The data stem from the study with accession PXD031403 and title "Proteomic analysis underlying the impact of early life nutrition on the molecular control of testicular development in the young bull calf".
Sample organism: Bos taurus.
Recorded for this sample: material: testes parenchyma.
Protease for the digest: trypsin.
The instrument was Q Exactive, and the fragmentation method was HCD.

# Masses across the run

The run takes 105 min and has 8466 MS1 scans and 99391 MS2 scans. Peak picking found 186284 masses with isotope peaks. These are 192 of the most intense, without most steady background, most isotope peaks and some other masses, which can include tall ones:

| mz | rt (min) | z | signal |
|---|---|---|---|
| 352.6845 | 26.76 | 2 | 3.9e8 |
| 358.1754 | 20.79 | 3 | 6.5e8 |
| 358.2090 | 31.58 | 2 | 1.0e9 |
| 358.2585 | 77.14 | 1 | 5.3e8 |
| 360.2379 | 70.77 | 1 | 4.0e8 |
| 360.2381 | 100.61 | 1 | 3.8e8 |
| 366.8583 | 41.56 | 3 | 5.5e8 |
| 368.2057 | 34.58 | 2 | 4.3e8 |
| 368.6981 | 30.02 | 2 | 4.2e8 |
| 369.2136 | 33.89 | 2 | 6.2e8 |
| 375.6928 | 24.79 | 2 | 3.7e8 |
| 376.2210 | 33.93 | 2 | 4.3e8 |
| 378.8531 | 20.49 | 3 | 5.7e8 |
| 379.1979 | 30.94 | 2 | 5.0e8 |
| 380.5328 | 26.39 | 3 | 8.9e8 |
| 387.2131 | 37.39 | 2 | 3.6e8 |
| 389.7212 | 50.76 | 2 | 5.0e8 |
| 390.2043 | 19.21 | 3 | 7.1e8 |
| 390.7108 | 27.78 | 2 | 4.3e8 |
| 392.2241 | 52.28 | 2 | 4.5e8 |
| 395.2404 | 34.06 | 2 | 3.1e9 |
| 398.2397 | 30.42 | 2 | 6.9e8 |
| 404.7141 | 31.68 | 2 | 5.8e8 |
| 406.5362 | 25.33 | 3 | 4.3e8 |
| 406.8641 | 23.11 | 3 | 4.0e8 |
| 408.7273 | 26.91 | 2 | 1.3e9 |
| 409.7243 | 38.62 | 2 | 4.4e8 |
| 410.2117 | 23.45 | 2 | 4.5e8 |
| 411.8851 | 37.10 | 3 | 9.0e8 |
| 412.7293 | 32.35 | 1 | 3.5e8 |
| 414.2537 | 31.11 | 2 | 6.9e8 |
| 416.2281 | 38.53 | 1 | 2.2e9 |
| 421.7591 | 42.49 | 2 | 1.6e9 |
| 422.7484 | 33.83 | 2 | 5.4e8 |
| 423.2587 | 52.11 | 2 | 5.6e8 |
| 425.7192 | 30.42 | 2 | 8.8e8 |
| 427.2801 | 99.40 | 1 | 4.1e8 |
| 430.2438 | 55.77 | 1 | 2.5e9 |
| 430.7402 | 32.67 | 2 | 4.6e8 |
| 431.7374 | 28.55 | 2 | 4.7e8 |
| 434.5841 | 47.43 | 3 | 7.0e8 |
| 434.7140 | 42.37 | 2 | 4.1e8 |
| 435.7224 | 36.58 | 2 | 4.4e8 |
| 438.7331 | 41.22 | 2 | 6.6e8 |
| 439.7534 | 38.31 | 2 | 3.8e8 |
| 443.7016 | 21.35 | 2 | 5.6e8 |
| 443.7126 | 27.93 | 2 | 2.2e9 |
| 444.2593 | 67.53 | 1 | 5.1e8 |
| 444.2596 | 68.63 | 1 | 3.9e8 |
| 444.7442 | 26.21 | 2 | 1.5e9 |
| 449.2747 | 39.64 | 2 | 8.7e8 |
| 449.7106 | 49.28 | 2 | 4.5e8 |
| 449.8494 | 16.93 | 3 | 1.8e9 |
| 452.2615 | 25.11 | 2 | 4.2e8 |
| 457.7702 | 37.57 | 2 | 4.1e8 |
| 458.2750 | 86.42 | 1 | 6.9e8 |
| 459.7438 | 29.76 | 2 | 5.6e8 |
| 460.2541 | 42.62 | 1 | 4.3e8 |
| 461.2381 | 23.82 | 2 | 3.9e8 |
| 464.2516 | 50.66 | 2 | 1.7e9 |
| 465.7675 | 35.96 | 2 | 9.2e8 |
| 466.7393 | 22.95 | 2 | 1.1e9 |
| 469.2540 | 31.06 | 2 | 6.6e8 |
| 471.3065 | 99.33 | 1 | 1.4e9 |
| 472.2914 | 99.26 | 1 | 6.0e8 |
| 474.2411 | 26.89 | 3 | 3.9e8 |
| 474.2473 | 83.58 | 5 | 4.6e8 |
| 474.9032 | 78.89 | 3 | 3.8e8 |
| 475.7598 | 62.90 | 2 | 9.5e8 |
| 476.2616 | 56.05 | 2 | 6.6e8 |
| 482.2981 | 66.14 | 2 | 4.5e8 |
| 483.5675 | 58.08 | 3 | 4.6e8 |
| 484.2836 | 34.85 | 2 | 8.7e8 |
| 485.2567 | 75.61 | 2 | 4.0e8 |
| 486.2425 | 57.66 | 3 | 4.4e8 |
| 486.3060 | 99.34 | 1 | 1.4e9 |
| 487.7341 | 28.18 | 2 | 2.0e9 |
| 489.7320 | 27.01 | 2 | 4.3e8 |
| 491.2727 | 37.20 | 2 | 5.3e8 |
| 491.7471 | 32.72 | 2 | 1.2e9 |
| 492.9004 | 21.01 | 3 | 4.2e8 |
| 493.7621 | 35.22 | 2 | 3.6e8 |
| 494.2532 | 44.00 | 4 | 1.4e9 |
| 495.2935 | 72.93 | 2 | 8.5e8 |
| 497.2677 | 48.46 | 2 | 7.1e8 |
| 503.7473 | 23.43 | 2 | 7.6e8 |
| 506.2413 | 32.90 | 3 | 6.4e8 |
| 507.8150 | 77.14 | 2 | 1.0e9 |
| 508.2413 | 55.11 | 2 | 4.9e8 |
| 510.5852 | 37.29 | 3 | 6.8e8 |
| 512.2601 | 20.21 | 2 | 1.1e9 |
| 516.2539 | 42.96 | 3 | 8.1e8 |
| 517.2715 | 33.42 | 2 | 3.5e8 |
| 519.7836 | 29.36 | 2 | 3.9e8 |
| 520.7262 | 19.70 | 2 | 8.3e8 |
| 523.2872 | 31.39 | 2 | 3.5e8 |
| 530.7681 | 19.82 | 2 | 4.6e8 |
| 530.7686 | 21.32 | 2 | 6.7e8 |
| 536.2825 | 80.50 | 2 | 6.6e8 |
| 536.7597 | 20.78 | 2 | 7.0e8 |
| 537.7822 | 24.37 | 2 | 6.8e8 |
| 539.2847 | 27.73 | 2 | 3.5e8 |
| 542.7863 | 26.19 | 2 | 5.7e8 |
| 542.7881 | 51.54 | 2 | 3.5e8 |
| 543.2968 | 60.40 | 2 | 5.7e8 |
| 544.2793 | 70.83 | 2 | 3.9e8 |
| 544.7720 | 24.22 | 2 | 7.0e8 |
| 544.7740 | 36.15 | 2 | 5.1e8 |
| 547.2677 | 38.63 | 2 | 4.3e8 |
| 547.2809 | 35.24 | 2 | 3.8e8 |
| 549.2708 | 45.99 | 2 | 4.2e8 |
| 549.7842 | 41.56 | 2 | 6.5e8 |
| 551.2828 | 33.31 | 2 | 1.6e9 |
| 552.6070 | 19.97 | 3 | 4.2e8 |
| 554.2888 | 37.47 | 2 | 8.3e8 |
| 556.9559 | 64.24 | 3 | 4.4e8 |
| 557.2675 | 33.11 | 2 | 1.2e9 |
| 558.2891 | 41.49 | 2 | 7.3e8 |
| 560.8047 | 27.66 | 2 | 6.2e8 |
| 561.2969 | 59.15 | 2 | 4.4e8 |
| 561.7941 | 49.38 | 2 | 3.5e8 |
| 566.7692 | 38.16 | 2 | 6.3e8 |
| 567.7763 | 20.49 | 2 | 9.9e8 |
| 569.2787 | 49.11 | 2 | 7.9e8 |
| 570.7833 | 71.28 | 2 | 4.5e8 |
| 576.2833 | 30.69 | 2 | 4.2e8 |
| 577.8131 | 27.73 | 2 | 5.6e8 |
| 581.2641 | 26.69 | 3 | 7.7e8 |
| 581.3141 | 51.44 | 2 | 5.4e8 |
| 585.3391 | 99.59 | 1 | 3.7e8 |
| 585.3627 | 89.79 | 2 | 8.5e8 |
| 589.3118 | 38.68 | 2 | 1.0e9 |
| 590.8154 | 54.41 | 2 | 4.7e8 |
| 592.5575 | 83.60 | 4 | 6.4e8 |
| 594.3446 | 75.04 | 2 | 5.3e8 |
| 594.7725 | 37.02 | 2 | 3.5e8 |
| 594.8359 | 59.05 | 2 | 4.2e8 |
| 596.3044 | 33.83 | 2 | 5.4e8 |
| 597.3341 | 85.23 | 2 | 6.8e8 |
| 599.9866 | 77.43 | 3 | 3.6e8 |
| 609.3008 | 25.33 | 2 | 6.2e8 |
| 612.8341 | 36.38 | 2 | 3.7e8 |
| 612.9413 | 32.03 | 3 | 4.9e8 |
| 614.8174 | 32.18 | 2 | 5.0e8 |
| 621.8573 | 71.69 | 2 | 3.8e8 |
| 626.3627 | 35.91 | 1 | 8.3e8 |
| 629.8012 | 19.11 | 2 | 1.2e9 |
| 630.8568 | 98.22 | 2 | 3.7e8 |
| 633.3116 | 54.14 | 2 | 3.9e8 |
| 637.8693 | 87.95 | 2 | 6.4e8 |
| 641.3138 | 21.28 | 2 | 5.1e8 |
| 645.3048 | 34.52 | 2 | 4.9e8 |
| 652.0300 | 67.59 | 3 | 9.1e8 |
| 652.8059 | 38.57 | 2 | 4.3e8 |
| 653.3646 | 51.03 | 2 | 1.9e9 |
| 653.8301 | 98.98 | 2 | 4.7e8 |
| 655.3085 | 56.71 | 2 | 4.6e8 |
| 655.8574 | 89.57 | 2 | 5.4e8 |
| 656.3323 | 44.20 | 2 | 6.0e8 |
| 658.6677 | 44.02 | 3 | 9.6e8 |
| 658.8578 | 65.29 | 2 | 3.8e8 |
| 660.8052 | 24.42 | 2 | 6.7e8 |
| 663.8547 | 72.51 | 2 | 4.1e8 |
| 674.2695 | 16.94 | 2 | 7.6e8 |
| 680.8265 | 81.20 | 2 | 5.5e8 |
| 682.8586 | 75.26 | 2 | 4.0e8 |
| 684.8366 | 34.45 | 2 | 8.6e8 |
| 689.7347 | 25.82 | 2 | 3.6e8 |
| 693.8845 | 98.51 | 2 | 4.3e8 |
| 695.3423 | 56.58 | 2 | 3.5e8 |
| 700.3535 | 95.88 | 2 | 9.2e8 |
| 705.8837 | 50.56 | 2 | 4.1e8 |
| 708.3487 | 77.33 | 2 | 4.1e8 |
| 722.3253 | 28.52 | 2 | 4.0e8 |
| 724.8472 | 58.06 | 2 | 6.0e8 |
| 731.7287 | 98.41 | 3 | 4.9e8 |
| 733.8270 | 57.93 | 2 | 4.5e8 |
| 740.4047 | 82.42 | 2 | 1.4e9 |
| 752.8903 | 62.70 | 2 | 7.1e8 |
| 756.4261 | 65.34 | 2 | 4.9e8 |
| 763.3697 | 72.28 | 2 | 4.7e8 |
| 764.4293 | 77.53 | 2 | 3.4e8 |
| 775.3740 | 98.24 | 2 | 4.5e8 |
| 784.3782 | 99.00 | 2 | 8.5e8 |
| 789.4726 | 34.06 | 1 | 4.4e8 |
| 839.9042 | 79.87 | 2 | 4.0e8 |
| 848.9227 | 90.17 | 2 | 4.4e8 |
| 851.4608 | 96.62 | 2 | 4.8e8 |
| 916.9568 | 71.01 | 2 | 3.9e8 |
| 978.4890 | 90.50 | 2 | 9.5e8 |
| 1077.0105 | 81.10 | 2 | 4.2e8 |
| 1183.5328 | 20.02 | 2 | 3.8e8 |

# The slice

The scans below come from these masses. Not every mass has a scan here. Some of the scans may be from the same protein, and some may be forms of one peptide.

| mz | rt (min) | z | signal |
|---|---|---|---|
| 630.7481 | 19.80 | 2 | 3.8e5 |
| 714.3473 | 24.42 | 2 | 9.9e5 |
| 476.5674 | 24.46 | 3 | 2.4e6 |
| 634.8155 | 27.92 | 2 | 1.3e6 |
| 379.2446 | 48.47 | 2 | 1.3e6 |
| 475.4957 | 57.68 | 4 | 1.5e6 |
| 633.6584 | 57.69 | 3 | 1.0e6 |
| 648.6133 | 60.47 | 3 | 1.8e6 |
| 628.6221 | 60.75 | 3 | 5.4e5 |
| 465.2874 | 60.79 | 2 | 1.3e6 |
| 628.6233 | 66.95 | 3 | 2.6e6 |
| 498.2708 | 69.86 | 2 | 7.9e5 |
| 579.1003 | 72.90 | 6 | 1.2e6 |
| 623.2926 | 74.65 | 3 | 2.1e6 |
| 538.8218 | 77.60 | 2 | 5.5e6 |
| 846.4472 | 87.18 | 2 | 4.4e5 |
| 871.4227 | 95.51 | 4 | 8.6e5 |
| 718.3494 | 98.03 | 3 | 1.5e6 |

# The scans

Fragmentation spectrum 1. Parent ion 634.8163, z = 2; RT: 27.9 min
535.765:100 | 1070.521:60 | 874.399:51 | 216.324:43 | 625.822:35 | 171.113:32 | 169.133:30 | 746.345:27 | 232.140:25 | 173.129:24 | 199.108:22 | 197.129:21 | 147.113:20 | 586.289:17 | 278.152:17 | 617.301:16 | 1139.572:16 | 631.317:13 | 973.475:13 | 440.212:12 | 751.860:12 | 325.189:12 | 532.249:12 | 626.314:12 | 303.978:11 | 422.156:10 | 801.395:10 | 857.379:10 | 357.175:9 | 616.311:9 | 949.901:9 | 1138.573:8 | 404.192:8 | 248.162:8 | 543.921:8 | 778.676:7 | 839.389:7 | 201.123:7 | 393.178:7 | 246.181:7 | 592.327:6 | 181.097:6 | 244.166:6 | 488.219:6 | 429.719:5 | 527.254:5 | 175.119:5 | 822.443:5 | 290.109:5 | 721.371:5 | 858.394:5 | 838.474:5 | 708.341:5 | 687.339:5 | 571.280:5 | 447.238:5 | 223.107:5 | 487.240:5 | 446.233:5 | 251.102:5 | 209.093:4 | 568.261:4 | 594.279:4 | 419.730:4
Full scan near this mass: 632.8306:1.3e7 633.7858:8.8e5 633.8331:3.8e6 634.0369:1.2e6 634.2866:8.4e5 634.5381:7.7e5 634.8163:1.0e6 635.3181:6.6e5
Peaks accounted for: y10++ (535.765), y10 (1070.521), y8 (874.399), a2 (171.113), internal PV-CO (169.133), y7 (746.345), y2 (232.140), b2 (199.108), internal PV (197.129), y11++ (586.289), b3-H2O (278.152), y6 (631.317), y9 (973.475), internal PVQD (440.212), internal PVQ (325.189), y5 (532.249), y8-NH3 (857.379), y4 (404.192), b2-H2O (181.097), y10-NH3++ (527.254), y1 (175.119), y9++ (487.240)
Suggested sequence: PTPVQDVQGDGR
Estimated confidence: 0.99
Also possible: -
From: Platelet-activating factor acetylhydrolase IB subunit alpha1 (PAFAH1B3, Q29460)

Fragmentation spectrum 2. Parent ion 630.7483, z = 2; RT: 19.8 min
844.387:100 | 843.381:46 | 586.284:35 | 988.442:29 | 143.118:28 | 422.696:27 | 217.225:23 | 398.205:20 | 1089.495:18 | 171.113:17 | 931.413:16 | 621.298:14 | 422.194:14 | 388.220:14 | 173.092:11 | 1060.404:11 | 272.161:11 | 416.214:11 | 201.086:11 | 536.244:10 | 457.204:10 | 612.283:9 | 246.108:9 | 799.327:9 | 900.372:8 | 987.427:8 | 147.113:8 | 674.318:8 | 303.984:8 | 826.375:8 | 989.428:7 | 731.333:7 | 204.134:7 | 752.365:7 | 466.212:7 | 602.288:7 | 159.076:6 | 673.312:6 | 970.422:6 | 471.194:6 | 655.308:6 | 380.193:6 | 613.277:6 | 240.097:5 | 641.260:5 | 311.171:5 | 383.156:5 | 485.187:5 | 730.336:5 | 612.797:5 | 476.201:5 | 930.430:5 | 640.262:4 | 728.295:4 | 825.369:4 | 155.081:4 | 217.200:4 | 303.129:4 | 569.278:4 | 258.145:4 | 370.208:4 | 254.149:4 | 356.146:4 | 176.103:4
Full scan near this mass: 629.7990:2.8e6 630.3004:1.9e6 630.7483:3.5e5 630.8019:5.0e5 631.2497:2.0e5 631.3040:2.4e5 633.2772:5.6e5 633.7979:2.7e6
Peaks accounted for: a2 (173.092), y8 (1060.404), b2 (201.086), y6 (799.327), y7 (900.372), y1 (147.113), y5 (728.295)
Suggested sequence: AEC(cam)TAEQ(deam)C(cam)YK
Estimated confidence: 0.65
Also possible: anything else (confidence 0.35)
From: Malic enzyme (ME1, B8Y898), if the peptide is right

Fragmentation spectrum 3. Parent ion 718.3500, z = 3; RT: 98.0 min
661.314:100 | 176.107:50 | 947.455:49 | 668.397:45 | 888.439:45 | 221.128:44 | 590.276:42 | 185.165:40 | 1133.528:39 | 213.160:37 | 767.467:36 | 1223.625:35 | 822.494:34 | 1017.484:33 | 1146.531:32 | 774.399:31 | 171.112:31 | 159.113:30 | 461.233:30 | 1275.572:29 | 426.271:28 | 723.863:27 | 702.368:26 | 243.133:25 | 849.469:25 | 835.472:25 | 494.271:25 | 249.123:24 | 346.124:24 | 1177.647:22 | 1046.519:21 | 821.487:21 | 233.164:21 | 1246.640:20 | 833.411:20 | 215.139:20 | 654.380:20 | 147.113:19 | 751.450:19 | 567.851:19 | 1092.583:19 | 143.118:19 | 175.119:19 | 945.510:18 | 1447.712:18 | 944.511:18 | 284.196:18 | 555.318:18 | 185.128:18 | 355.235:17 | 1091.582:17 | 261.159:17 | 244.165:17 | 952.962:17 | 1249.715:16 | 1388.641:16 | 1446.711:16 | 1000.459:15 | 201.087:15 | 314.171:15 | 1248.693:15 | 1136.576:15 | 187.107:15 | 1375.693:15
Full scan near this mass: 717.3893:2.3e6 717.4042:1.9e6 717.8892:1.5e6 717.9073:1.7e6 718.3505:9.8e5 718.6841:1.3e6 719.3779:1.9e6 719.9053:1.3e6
Peaks accounted for: y7 (947.455), a2 (221.128), y12++ (723.863), y5 (702.368), b2 (249.123), y8 (1046.519), y10 (1246.640), y6 (833.411), y1 (175.119), y12 iso1 (1447.712), y16++ (952.962), y12 (1446.711), y11 (1375.693)
Suggested sequence: FTDETIAELSVNMYNHLR
Estimated confidence: 0.98
Also possible: -
From: Serpin family I member 1 (SERPINI1, E1BCA5)

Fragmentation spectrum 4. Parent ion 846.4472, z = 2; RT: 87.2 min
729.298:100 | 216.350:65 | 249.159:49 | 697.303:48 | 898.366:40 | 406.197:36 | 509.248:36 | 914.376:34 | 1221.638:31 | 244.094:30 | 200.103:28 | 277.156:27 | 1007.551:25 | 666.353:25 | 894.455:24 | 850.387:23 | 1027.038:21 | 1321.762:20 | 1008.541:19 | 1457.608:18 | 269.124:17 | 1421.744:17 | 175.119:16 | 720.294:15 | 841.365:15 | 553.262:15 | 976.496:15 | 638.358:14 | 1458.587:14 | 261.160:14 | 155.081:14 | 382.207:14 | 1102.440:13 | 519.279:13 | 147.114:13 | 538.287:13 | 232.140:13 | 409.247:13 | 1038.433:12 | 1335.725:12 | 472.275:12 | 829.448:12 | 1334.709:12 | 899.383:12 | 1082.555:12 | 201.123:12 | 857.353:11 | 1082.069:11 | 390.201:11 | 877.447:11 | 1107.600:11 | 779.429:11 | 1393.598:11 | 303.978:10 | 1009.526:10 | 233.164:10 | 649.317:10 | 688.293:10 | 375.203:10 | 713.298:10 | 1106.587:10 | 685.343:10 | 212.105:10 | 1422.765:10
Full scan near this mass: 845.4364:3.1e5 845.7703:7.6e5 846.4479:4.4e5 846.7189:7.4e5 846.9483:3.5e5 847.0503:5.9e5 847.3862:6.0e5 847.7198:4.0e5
Peaks accounted for: y10 (1221.638), b3 (200.103), y8 (1007.551), y7 (894.455), y12 (1421.744), y1 (147.114), y4 (538.287), y3 (409.247), y11 (1334.709), y7-NH3 (877.447), y9 iso1 (1107.600), y9 (1106.587), b8 (685.343)
Suggested sequence: AGAASLDVIQEVEYVK
Estimated confidence: 0.99
Also possible: -
From: Probable ATP-dependent RNA helicase DDX41 (DDX41, F6QYF9)
Likely also present: YIELFLNSTPGGGSGMGGSGM(ox)GGYGR (3+), giving y1 (175.119), y2 (232.140), b2 (277.156), b3 (406.197), y5 (509.248), b4 (519.279), b5 (666.353), b6 (779.429), y9 (857.353), y10 (914.376), y12 (1102.440)

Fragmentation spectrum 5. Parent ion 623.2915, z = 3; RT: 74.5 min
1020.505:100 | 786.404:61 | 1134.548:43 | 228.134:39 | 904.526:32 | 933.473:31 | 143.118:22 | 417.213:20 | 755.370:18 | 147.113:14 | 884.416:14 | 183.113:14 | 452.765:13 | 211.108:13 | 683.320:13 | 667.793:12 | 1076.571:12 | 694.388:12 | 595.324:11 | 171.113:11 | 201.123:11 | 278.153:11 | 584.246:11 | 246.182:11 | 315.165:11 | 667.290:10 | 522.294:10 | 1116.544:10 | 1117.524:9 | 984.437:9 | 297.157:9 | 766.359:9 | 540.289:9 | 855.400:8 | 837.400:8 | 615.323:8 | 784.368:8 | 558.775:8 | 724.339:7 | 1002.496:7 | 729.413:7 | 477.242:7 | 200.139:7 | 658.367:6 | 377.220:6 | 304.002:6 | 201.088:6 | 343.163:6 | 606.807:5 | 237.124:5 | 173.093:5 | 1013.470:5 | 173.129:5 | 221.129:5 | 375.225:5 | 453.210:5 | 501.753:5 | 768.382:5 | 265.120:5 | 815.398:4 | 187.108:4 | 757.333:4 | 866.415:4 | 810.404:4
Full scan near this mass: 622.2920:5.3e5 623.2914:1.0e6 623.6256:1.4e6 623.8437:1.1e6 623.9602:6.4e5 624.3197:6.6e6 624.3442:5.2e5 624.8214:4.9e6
Peaks accounted for: y6 (755.370), y1 (147.113), y7 (884.416), b2-H2O (211.108), b6 (683.320), a2 (201.123), y2 (278.153), b5 (584.246), b9 (984.437), b7-H2O (766.359), y4 (540.289), b8 (855.400), b8-H2O (837.400), b7 (784.368), y3 (377.220), y8 (1013.470), b4 (453.210), y7-H2O (866.415)
Suggested sequence: DLSHMVTAEESQYVMK
Estimated confidence: 0.99
Also possible: -
From: Serpin family I member 1 (SERPINI1, E1BCA5)

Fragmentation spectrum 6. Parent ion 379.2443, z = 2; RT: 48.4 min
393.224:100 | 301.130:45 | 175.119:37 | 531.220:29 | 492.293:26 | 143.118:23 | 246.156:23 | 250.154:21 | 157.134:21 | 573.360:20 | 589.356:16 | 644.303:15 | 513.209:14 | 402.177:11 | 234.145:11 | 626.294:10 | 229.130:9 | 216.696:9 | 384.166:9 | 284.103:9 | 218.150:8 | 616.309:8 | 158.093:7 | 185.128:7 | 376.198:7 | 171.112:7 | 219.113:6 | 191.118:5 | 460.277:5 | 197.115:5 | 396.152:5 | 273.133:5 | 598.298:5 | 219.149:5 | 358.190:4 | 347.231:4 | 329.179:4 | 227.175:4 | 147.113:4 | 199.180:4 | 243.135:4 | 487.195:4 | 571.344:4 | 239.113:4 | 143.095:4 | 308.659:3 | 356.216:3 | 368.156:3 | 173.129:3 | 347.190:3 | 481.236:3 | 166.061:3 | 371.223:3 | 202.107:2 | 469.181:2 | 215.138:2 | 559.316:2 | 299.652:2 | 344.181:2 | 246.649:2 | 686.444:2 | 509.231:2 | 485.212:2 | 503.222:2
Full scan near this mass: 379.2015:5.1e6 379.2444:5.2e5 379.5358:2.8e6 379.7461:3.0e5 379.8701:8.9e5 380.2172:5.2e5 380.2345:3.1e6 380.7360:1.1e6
Peaks accounted for: a2 (157.134), y5 (573.360), y2 (218.150), b2 (185.128), y4 (460.277), y3-H2O (329.179), y1 (147.113), y3 (347.190), y6 (686.444)
Suggested sequence: ALLLEAK
Estimated confidence: 0.90
Also possible: -
From: Probable ATP-dependent RNA helicase DDX41 (DDX41, F6QYF9)
Likely also present: YHTEIVFAR (3+), giving y1 (175.119), y2 (246.156), b2 (301.130), y3 (393.224), b3 (402.177), y4 (492.293), b4 (531.220), b5 (644.303)

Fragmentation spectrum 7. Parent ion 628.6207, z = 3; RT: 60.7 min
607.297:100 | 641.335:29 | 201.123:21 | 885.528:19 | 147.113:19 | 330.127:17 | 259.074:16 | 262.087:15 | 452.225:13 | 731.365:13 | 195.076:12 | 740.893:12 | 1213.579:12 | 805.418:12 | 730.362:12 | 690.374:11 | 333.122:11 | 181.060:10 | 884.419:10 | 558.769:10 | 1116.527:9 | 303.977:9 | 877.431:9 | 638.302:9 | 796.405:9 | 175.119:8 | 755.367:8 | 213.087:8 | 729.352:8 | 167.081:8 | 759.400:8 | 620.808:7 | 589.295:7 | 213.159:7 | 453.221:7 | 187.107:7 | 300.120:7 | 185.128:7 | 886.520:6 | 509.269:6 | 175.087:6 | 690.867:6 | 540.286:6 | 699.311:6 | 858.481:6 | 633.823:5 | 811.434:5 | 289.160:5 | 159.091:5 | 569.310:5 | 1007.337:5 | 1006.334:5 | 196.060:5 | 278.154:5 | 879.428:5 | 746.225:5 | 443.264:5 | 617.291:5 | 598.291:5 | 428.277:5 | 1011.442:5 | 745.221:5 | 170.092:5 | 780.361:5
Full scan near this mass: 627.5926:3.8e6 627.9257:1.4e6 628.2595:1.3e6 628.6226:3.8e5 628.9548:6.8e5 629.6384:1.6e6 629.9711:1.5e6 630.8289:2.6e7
Against scan 5, the neutral mass is about 15.99 Da heavier. The peaks in common include scan 5's y1, y2, y4 and y7. Shifted by that mass: scan 5's b6 to 699.311.
Peaks accounted for: a2 (201.123), y1 (147.113), y7 (884.419), y4 (540.286), b6 (699.311), y2 (278.154)
Suggested sequence: DLSHM(ox)VTAEESQYVMK
Estimated confidence: 0.90
Also possible: -
From: Serpin family I member 1 (SERPINI1, E1BCA5)

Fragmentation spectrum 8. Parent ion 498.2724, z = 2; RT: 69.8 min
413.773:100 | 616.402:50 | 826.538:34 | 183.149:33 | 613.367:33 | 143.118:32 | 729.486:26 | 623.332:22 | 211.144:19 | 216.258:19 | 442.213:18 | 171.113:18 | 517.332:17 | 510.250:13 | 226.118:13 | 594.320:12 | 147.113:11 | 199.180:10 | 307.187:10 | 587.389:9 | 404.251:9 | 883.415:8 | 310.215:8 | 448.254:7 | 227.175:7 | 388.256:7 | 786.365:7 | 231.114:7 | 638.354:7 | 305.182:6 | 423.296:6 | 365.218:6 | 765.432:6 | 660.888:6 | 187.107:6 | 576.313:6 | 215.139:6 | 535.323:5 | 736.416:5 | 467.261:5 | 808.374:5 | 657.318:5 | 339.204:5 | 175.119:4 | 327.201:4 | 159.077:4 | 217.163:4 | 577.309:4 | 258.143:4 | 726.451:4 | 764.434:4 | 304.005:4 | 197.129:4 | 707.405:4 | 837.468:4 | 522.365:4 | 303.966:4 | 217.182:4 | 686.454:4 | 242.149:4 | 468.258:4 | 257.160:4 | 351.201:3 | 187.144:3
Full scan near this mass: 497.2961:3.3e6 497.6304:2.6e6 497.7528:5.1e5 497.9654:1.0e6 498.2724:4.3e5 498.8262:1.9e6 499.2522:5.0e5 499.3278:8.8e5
Peaks accounted for: y5 (623.332), y4 (510.250), y6 (736.416), y1 (175.119), b2 (159.077), y7 (837.468)
Suggested sequence: TGTILFMGR
Estimated confidence: 0.90
Also possible: -
From: Serpin family I member 1 (SERPINI1, E1BCA5)
Likely also present: AVPLVLVGTK (2+), giving y1 (147.113), b2 (171.113), y3 (305.182), y4 (404.251), y5 (517.332), y6 (616.402), y7 (729.486), y8 (826.538)

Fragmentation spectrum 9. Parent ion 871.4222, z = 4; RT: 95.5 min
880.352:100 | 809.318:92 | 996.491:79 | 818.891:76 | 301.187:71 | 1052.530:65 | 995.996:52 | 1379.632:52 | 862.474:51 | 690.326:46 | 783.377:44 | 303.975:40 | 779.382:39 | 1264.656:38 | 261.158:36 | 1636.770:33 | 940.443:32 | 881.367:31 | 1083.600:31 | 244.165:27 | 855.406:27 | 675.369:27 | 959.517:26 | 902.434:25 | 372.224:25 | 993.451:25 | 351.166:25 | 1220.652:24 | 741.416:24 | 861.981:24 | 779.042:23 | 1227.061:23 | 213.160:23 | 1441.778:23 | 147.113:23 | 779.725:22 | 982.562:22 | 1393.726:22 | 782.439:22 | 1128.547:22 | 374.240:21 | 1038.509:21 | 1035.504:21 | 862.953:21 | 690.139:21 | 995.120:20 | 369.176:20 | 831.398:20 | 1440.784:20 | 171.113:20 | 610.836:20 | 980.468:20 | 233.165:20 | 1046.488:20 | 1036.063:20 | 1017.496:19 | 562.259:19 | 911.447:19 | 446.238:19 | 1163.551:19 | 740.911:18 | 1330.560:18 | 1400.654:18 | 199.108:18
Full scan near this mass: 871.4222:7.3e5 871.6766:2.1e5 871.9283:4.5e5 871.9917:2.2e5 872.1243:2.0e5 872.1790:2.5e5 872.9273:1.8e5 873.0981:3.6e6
Peaks accounted for: y8 (880.352), y7 (809.318), b18++ iso1 (996.491), b14++ (818.891), b19++ (1052.530), b18++ (995.996), y13 (1379.632), b12++ (690.326), b13++ (783.377), b14 (1636.770), b16-NH3++ (902.434), y9 (993.451), y22-H2O++ (1128.547), y5 (562.259)
Suggested sequence: LEAHSDWVRDVAWAPSIGLPTSTIASC(cam)SQDGR
Estimated confidence: 0.90
Also possible: -
From: Protein SEC13 homolog (SEC13, Q3ZCC9)

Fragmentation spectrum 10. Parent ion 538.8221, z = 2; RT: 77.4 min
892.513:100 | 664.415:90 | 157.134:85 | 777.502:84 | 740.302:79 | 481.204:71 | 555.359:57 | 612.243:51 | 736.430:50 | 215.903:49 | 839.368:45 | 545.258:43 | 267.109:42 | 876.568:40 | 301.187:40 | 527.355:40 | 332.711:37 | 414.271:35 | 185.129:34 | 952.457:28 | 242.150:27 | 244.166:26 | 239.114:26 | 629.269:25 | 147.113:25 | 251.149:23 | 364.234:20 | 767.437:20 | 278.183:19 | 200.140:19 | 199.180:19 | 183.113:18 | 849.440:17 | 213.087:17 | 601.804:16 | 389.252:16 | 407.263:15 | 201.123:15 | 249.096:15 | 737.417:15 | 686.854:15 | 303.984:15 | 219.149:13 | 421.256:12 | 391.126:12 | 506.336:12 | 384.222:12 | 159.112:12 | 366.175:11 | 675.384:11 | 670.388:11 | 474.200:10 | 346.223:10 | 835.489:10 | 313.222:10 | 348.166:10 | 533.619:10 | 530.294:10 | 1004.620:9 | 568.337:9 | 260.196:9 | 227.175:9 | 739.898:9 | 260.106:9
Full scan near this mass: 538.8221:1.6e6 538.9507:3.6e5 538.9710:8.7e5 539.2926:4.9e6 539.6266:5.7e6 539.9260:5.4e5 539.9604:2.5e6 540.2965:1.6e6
Peaks accounted for: y8 (892.513), a2 (157.134), y6 (736.430), b2 (185.129), b3 (242.150), y1 (147.113), y3-H2O (389.252), y3 (407.263), y4 (506.336), b7 (670.388), y7 (835.489), y2 (260.196)
Suggested sequence: ALGVTEVFIK
Estimated confidence: 0.99
Also possible: -
From: Serpin family I member 1 (SERPINI1, E1BCA5)
Likely also present: HEVDMQVLHLLGPK (3+), giving y2 (244.166), b2 (267.109), y3 (301.187), b3 (366.175), y4 (414.271), b4 (481.204), y5 (527.355), b5 (612.243), y6 (664.415), b6 (740.302), y7 (777.502), b7 (839.368), y8 (876.568), b8 (952.457), y9 (1004.620)

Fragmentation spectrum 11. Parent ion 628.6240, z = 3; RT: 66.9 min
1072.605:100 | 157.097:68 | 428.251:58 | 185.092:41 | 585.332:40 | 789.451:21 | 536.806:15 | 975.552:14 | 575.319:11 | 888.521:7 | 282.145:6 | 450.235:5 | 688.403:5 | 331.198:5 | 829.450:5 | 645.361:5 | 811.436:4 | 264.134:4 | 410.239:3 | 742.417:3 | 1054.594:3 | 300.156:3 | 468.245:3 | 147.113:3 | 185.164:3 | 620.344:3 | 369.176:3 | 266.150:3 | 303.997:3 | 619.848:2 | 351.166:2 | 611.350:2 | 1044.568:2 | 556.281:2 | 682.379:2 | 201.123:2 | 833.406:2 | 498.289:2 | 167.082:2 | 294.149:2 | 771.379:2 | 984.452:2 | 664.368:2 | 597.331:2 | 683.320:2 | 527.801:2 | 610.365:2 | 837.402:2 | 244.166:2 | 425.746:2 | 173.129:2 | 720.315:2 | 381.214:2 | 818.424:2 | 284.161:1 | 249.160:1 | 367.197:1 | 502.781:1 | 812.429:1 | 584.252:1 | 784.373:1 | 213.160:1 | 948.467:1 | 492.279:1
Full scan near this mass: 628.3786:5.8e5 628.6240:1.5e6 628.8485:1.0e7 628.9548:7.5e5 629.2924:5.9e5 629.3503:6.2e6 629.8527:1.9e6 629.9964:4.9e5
Compared with scan 5, this peptide measures about 16.00 Da heavier. The peaks in common include scan 5's b5, b6, b7, b9 and y1. Shifted by that mass: scan 5's y2 to 294.149, y4 to 556.281, y6 to 771.379.
Peaks accounted for: y1 (147.113), y5-CH4SO (620.344), y4 (556.281), a2 (201.123), y2 (294.149), y6 (771.379), b9 (984.452), b6 (683.320), b8-H2O (837.402), b5 (584.252), b7 (784.373)
Suggested sequence: DLSHMVTAEESQYVM(ox)K
Estimated confidence: 0.90
Also possible: -
From: Serpin family I member 1 (SERPINI1, E1BCA5)
Likely also present: SPPSVTLFPPSK (2+), giving b2 (185.092), b3 (282.145), y3 (331.198), b4 (369.176), y4 (428.251), b5 (468.245), y5 (575.319), b7 (682.379), y6 (688.403), y7 (789.451), b8 (829.450), y8 (888.521), y9 (975.552), y10 (1072.605)

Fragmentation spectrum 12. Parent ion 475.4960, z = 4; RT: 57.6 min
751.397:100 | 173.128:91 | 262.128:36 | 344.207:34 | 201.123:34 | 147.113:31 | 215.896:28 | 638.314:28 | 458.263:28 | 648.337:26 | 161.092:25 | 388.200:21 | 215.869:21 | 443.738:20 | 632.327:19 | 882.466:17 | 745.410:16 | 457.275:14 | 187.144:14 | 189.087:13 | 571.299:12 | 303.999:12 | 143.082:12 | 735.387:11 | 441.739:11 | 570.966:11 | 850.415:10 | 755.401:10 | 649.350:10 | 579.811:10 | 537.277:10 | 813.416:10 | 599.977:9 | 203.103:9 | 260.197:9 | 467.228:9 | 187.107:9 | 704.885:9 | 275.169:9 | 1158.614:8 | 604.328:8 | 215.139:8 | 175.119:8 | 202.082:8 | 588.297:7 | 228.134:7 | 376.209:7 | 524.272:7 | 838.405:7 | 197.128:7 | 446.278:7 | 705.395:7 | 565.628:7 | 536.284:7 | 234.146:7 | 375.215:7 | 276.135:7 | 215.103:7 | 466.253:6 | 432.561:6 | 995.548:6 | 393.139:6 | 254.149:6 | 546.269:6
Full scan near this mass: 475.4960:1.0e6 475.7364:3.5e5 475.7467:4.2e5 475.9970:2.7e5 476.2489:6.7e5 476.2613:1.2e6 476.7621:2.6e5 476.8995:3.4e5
Peaks accounted for: y1 (147.113), y10++ (648.337), a2 (161.092), y5 (632.327), y7 (882.466), y6 (745.410), b2 (189.087), y9-NH3++ (571.299), y7++ (441.739), y14+++ (570.966), y12++ (755.401), y9++ (579.811), y15+++ (599.977), y11++ (704.885), y9 (1158.614), y10+++ (432.561), y8 (995.548)
Suggested sequence: TSSNTLHYIHIEQLDK
Estimated confidence: 0.99
Also possible: -
From: E3 ubiquitin-protein ligase HUWE1 (HUWE1, A0AAA9SGA6)

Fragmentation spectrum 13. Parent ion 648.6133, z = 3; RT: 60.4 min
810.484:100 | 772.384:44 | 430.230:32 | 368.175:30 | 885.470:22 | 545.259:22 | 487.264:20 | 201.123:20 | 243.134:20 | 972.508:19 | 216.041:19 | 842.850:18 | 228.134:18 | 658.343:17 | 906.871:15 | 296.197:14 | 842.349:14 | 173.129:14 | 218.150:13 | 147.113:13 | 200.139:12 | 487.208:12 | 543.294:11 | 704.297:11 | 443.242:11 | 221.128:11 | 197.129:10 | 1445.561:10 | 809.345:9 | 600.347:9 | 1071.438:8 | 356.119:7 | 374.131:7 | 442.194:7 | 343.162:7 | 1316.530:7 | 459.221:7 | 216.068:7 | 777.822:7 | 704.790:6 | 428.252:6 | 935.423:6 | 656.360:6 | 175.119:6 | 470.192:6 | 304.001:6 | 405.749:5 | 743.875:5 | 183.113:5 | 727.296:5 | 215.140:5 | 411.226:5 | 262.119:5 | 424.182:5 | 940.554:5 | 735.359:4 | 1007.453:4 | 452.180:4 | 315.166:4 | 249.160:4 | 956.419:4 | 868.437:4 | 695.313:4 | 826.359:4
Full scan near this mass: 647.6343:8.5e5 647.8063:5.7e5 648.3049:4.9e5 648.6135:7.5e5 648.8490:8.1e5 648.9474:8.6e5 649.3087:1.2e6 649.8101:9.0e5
Peaks accounted for: b3 (368.175), y2-H2O (243.134), b15++ iso1 (842.850), b16++ (906.871), b15++ (842.349), b13++ (704.297), b14++ (777.822), b6 (695.313), b7 (826.359)
Suggested sequence: VMHPETMNASGHDFEEL
Estimated confidence: 0.90
Also possible: -
From: Serpin family I member 1 (SERPINI1, E1BCA5)
Likely also present: DGSNLPILPSQR (2+), giving y1 (175.119), b4 (374.131), y4 (487.264), y5 (600.347), y7 (810.484)

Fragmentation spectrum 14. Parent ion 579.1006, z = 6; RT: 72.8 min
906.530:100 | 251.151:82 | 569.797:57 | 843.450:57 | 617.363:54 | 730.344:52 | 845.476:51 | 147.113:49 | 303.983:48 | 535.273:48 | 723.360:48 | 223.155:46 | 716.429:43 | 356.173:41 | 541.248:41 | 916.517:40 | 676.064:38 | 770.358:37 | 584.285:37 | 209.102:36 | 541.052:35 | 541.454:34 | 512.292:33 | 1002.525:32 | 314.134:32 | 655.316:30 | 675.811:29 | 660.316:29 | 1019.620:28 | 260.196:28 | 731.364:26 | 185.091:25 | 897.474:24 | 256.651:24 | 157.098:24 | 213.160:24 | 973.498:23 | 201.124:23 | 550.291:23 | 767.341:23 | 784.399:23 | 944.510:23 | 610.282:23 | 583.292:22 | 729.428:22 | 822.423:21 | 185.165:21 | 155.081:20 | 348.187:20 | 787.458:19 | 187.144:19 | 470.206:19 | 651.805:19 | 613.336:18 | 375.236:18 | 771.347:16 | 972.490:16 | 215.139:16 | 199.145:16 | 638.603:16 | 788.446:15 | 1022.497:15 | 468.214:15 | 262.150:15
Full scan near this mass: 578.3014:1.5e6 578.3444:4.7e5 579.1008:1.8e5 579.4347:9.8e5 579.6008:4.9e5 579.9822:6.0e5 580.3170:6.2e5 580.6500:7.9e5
Peaks accounted for: b3 (356.173), b7 (770.358), b5 (584.285), b2 (209.102), y4 (512.292), b6 (655.316), y4++ (256.651), y19+++ (767.341), y3 (375.236), y6 (788.446), y2 (262.150)
Suggested sequence: AHFLDADPGFVHSDGTISHHDM(ox)YDYLHLSR
Estimated confidence: 0.90
Also possible: -
From: Platelet-activating factor acetylhydrolase IB subunit alpha1 (PAFAH1B3, Q29460)
Likely also present: MQHNVLVAEVTQQLK (3+), giving y1 (147.113), y2 (260.196), y5 (617.363), y6 (716.429), b6 (723.360), b7 (822.423), y7 (845.476)

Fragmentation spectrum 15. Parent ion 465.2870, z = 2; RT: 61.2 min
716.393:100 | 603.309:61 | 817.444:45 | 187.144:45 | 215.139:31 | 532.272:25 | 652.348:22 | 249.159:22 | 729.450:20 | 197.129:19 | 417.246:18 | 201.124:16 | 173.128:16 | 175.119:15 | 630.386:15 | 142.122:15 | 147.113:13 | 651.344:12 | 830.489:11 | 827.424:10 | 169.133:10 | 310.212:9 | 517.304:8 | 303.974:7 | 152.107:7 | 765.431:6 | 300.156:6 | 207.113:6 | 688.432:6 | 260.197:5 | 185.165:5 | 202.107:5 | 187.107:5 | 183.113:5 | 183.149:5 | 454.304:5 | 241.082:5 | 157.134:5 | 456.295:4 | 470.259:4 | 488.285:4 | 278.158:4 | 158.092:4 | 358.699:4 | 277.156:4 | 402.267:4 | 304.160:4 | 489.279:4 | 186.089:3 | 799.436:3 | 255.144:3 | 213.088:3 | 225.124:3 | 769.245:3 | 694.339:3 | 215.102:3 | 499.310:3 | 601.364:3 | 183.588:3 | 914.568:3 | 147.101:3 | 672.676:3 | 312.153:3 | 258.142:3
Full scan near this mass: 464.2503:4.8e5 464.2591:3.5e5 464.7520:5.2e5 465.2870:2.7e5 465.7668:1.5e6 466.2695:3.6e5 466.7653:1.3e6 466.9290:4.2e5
Peaks accounted for: y7 (729.450), b2 (201.124), a2 (173.128), y6 (630.386), y1 (147.113), y8 (830.489), y5 (517.304), y2 (260.197), b2-H2O (183.113), y4 (402.267)
Suggested sequence: VTVLDAALK
Estimated confidence: 0.99
Also possible: -
From: Ubiquitin carboxyl-terminal hydrolase (USP11, F6RW79)

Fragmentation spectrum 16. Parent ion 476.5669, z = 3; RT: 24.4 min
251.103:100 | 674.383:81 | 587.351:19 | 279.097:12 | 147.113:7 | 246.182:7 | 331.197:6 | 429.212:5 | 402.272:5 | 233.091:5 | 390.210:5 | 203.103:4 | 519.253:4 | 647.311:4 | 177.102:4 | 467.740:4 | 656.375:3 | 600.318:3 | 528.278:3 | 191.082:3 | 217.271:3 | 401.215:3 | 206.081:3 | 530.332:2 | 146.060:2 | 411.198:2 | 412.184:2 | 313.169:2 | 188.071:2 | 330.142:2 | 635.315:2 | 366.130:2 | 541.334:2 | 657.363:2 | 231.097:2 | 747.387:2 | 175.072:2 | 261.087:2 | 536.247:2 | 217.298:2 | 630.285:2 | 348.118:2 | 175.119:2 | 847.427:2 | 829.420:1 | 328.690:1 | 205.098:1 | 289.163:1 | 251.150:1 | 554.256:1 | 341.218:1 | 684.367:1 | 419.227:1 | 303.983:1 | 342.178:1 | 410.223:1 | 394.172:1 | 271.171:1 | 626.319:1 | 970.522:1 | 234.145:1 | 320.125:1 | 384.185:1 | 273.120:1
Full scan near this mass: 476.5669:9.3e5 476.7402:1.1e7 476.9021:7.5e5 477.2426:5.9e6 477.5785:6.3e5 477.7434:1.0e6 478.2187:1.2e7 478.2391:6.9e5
Peaks accounted for: y7-NH3++ (429.212), y3 (390.210), y4 (519.253), y5 (647.311), b6-H2O (635.315), a2 (175.072), b5-H2O (536.247), y5-NH3 (630.285), y1 (175.119), y2 (289.163), b5 (554.256)
Suggested sequence: DSLHTVQQETNR
Estimated confidence: 0.90
Also possible: -
From: t-SNARE domain containing 1 (TSNARE1, A0A3Q1MIK3)
Likely also present: DYSGQGVVK (2+), giving y1 (147.113), y2 (246.182), b2 (279.097), b3 (366.130), y4 (402.272), y5 (530.332), y6 (587.351), y7 (674.383)

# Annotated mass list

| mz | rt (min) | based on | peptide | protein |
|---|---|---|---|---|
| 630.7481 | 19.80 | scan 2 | AEC(cam)TAEQ(deam)C(cam)YK (uncertain) | ME1, if the peptide is right |
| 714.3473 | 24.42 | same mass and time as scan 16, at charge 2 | DSLHTVQQETNR | TSNARE1 |
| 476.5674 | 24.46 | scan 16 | DSLHTVQQETNR | TSNARE1 |
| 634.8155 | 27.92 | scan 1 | PTPVQDVQGDGR | PAFAH1B3 |
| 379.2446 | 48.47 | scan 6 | ALLLEAK | DDX41 |
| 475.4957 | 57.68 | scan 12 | TSSNTLHYIHIEQLDK | HUWE1 |
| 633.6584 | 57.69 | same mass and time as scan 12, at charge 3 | TSSNTLHYIHIEQLDK | HUWE1 |
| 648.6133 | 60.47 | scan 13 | VMHPETMNASGHDFEEL | SERPINI1 |
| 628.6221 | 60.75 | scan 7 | DLSHM(ox)VTAEESQYVMK | SERPINI1 |
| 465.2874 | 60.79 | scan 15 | VTVLDAALK | USP11 |
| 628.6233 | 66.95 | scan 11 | DLSHMVTAEESQYVM(ox)K | SERPINI1 |
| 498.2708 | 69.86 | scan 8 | TGTILFMGR | SERPINI1 |
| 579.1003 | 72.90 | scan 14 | AHFLDADPGFVHSDGTISHHDM(ox)YDYLHLSR | PAFAH1B3 |
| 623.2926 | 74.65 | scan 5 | DLSHMVTAEESQYVMK | SERPINI1 |
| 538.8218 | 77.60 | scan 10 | ALGVTEVFIK | SERPINI1 |
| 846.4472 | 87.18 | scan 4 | AGAASLDVIQEVEYVK | DDX41 |
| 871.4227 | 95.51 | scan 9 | LEAHSDWVRDVAWAPSIGLPTSTIASC(cam)SQDGR | SEC13 |
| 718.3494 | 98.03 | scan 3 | FTDETIAELSVNMYNHLR | SERPINI1 |

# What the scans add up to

- Scans 1 and 14: 2 peptides of Platelet-activating factor acetylhydrolase IB subunit alpha1 (PAFAH1B3, Q29460). These scans cover residues 11-22 and 169-198 of its 232 residues.
- Scans 3, 5, 7, 8, 10, 11 and 13: 5 peptides of Serpin family I member 1 (SERPINI1, E1BCA5). These scans cover residues 21-38, 92-107, 309-318 and 385-410 of its 410 residues.
- Scans 4 and 6: 2 peptides of Probable ATP-dependent RNA helicase DDX41 (DDX41, F6QYF9). These scans cover residues 406-421 and 555-561 of its 627 residues.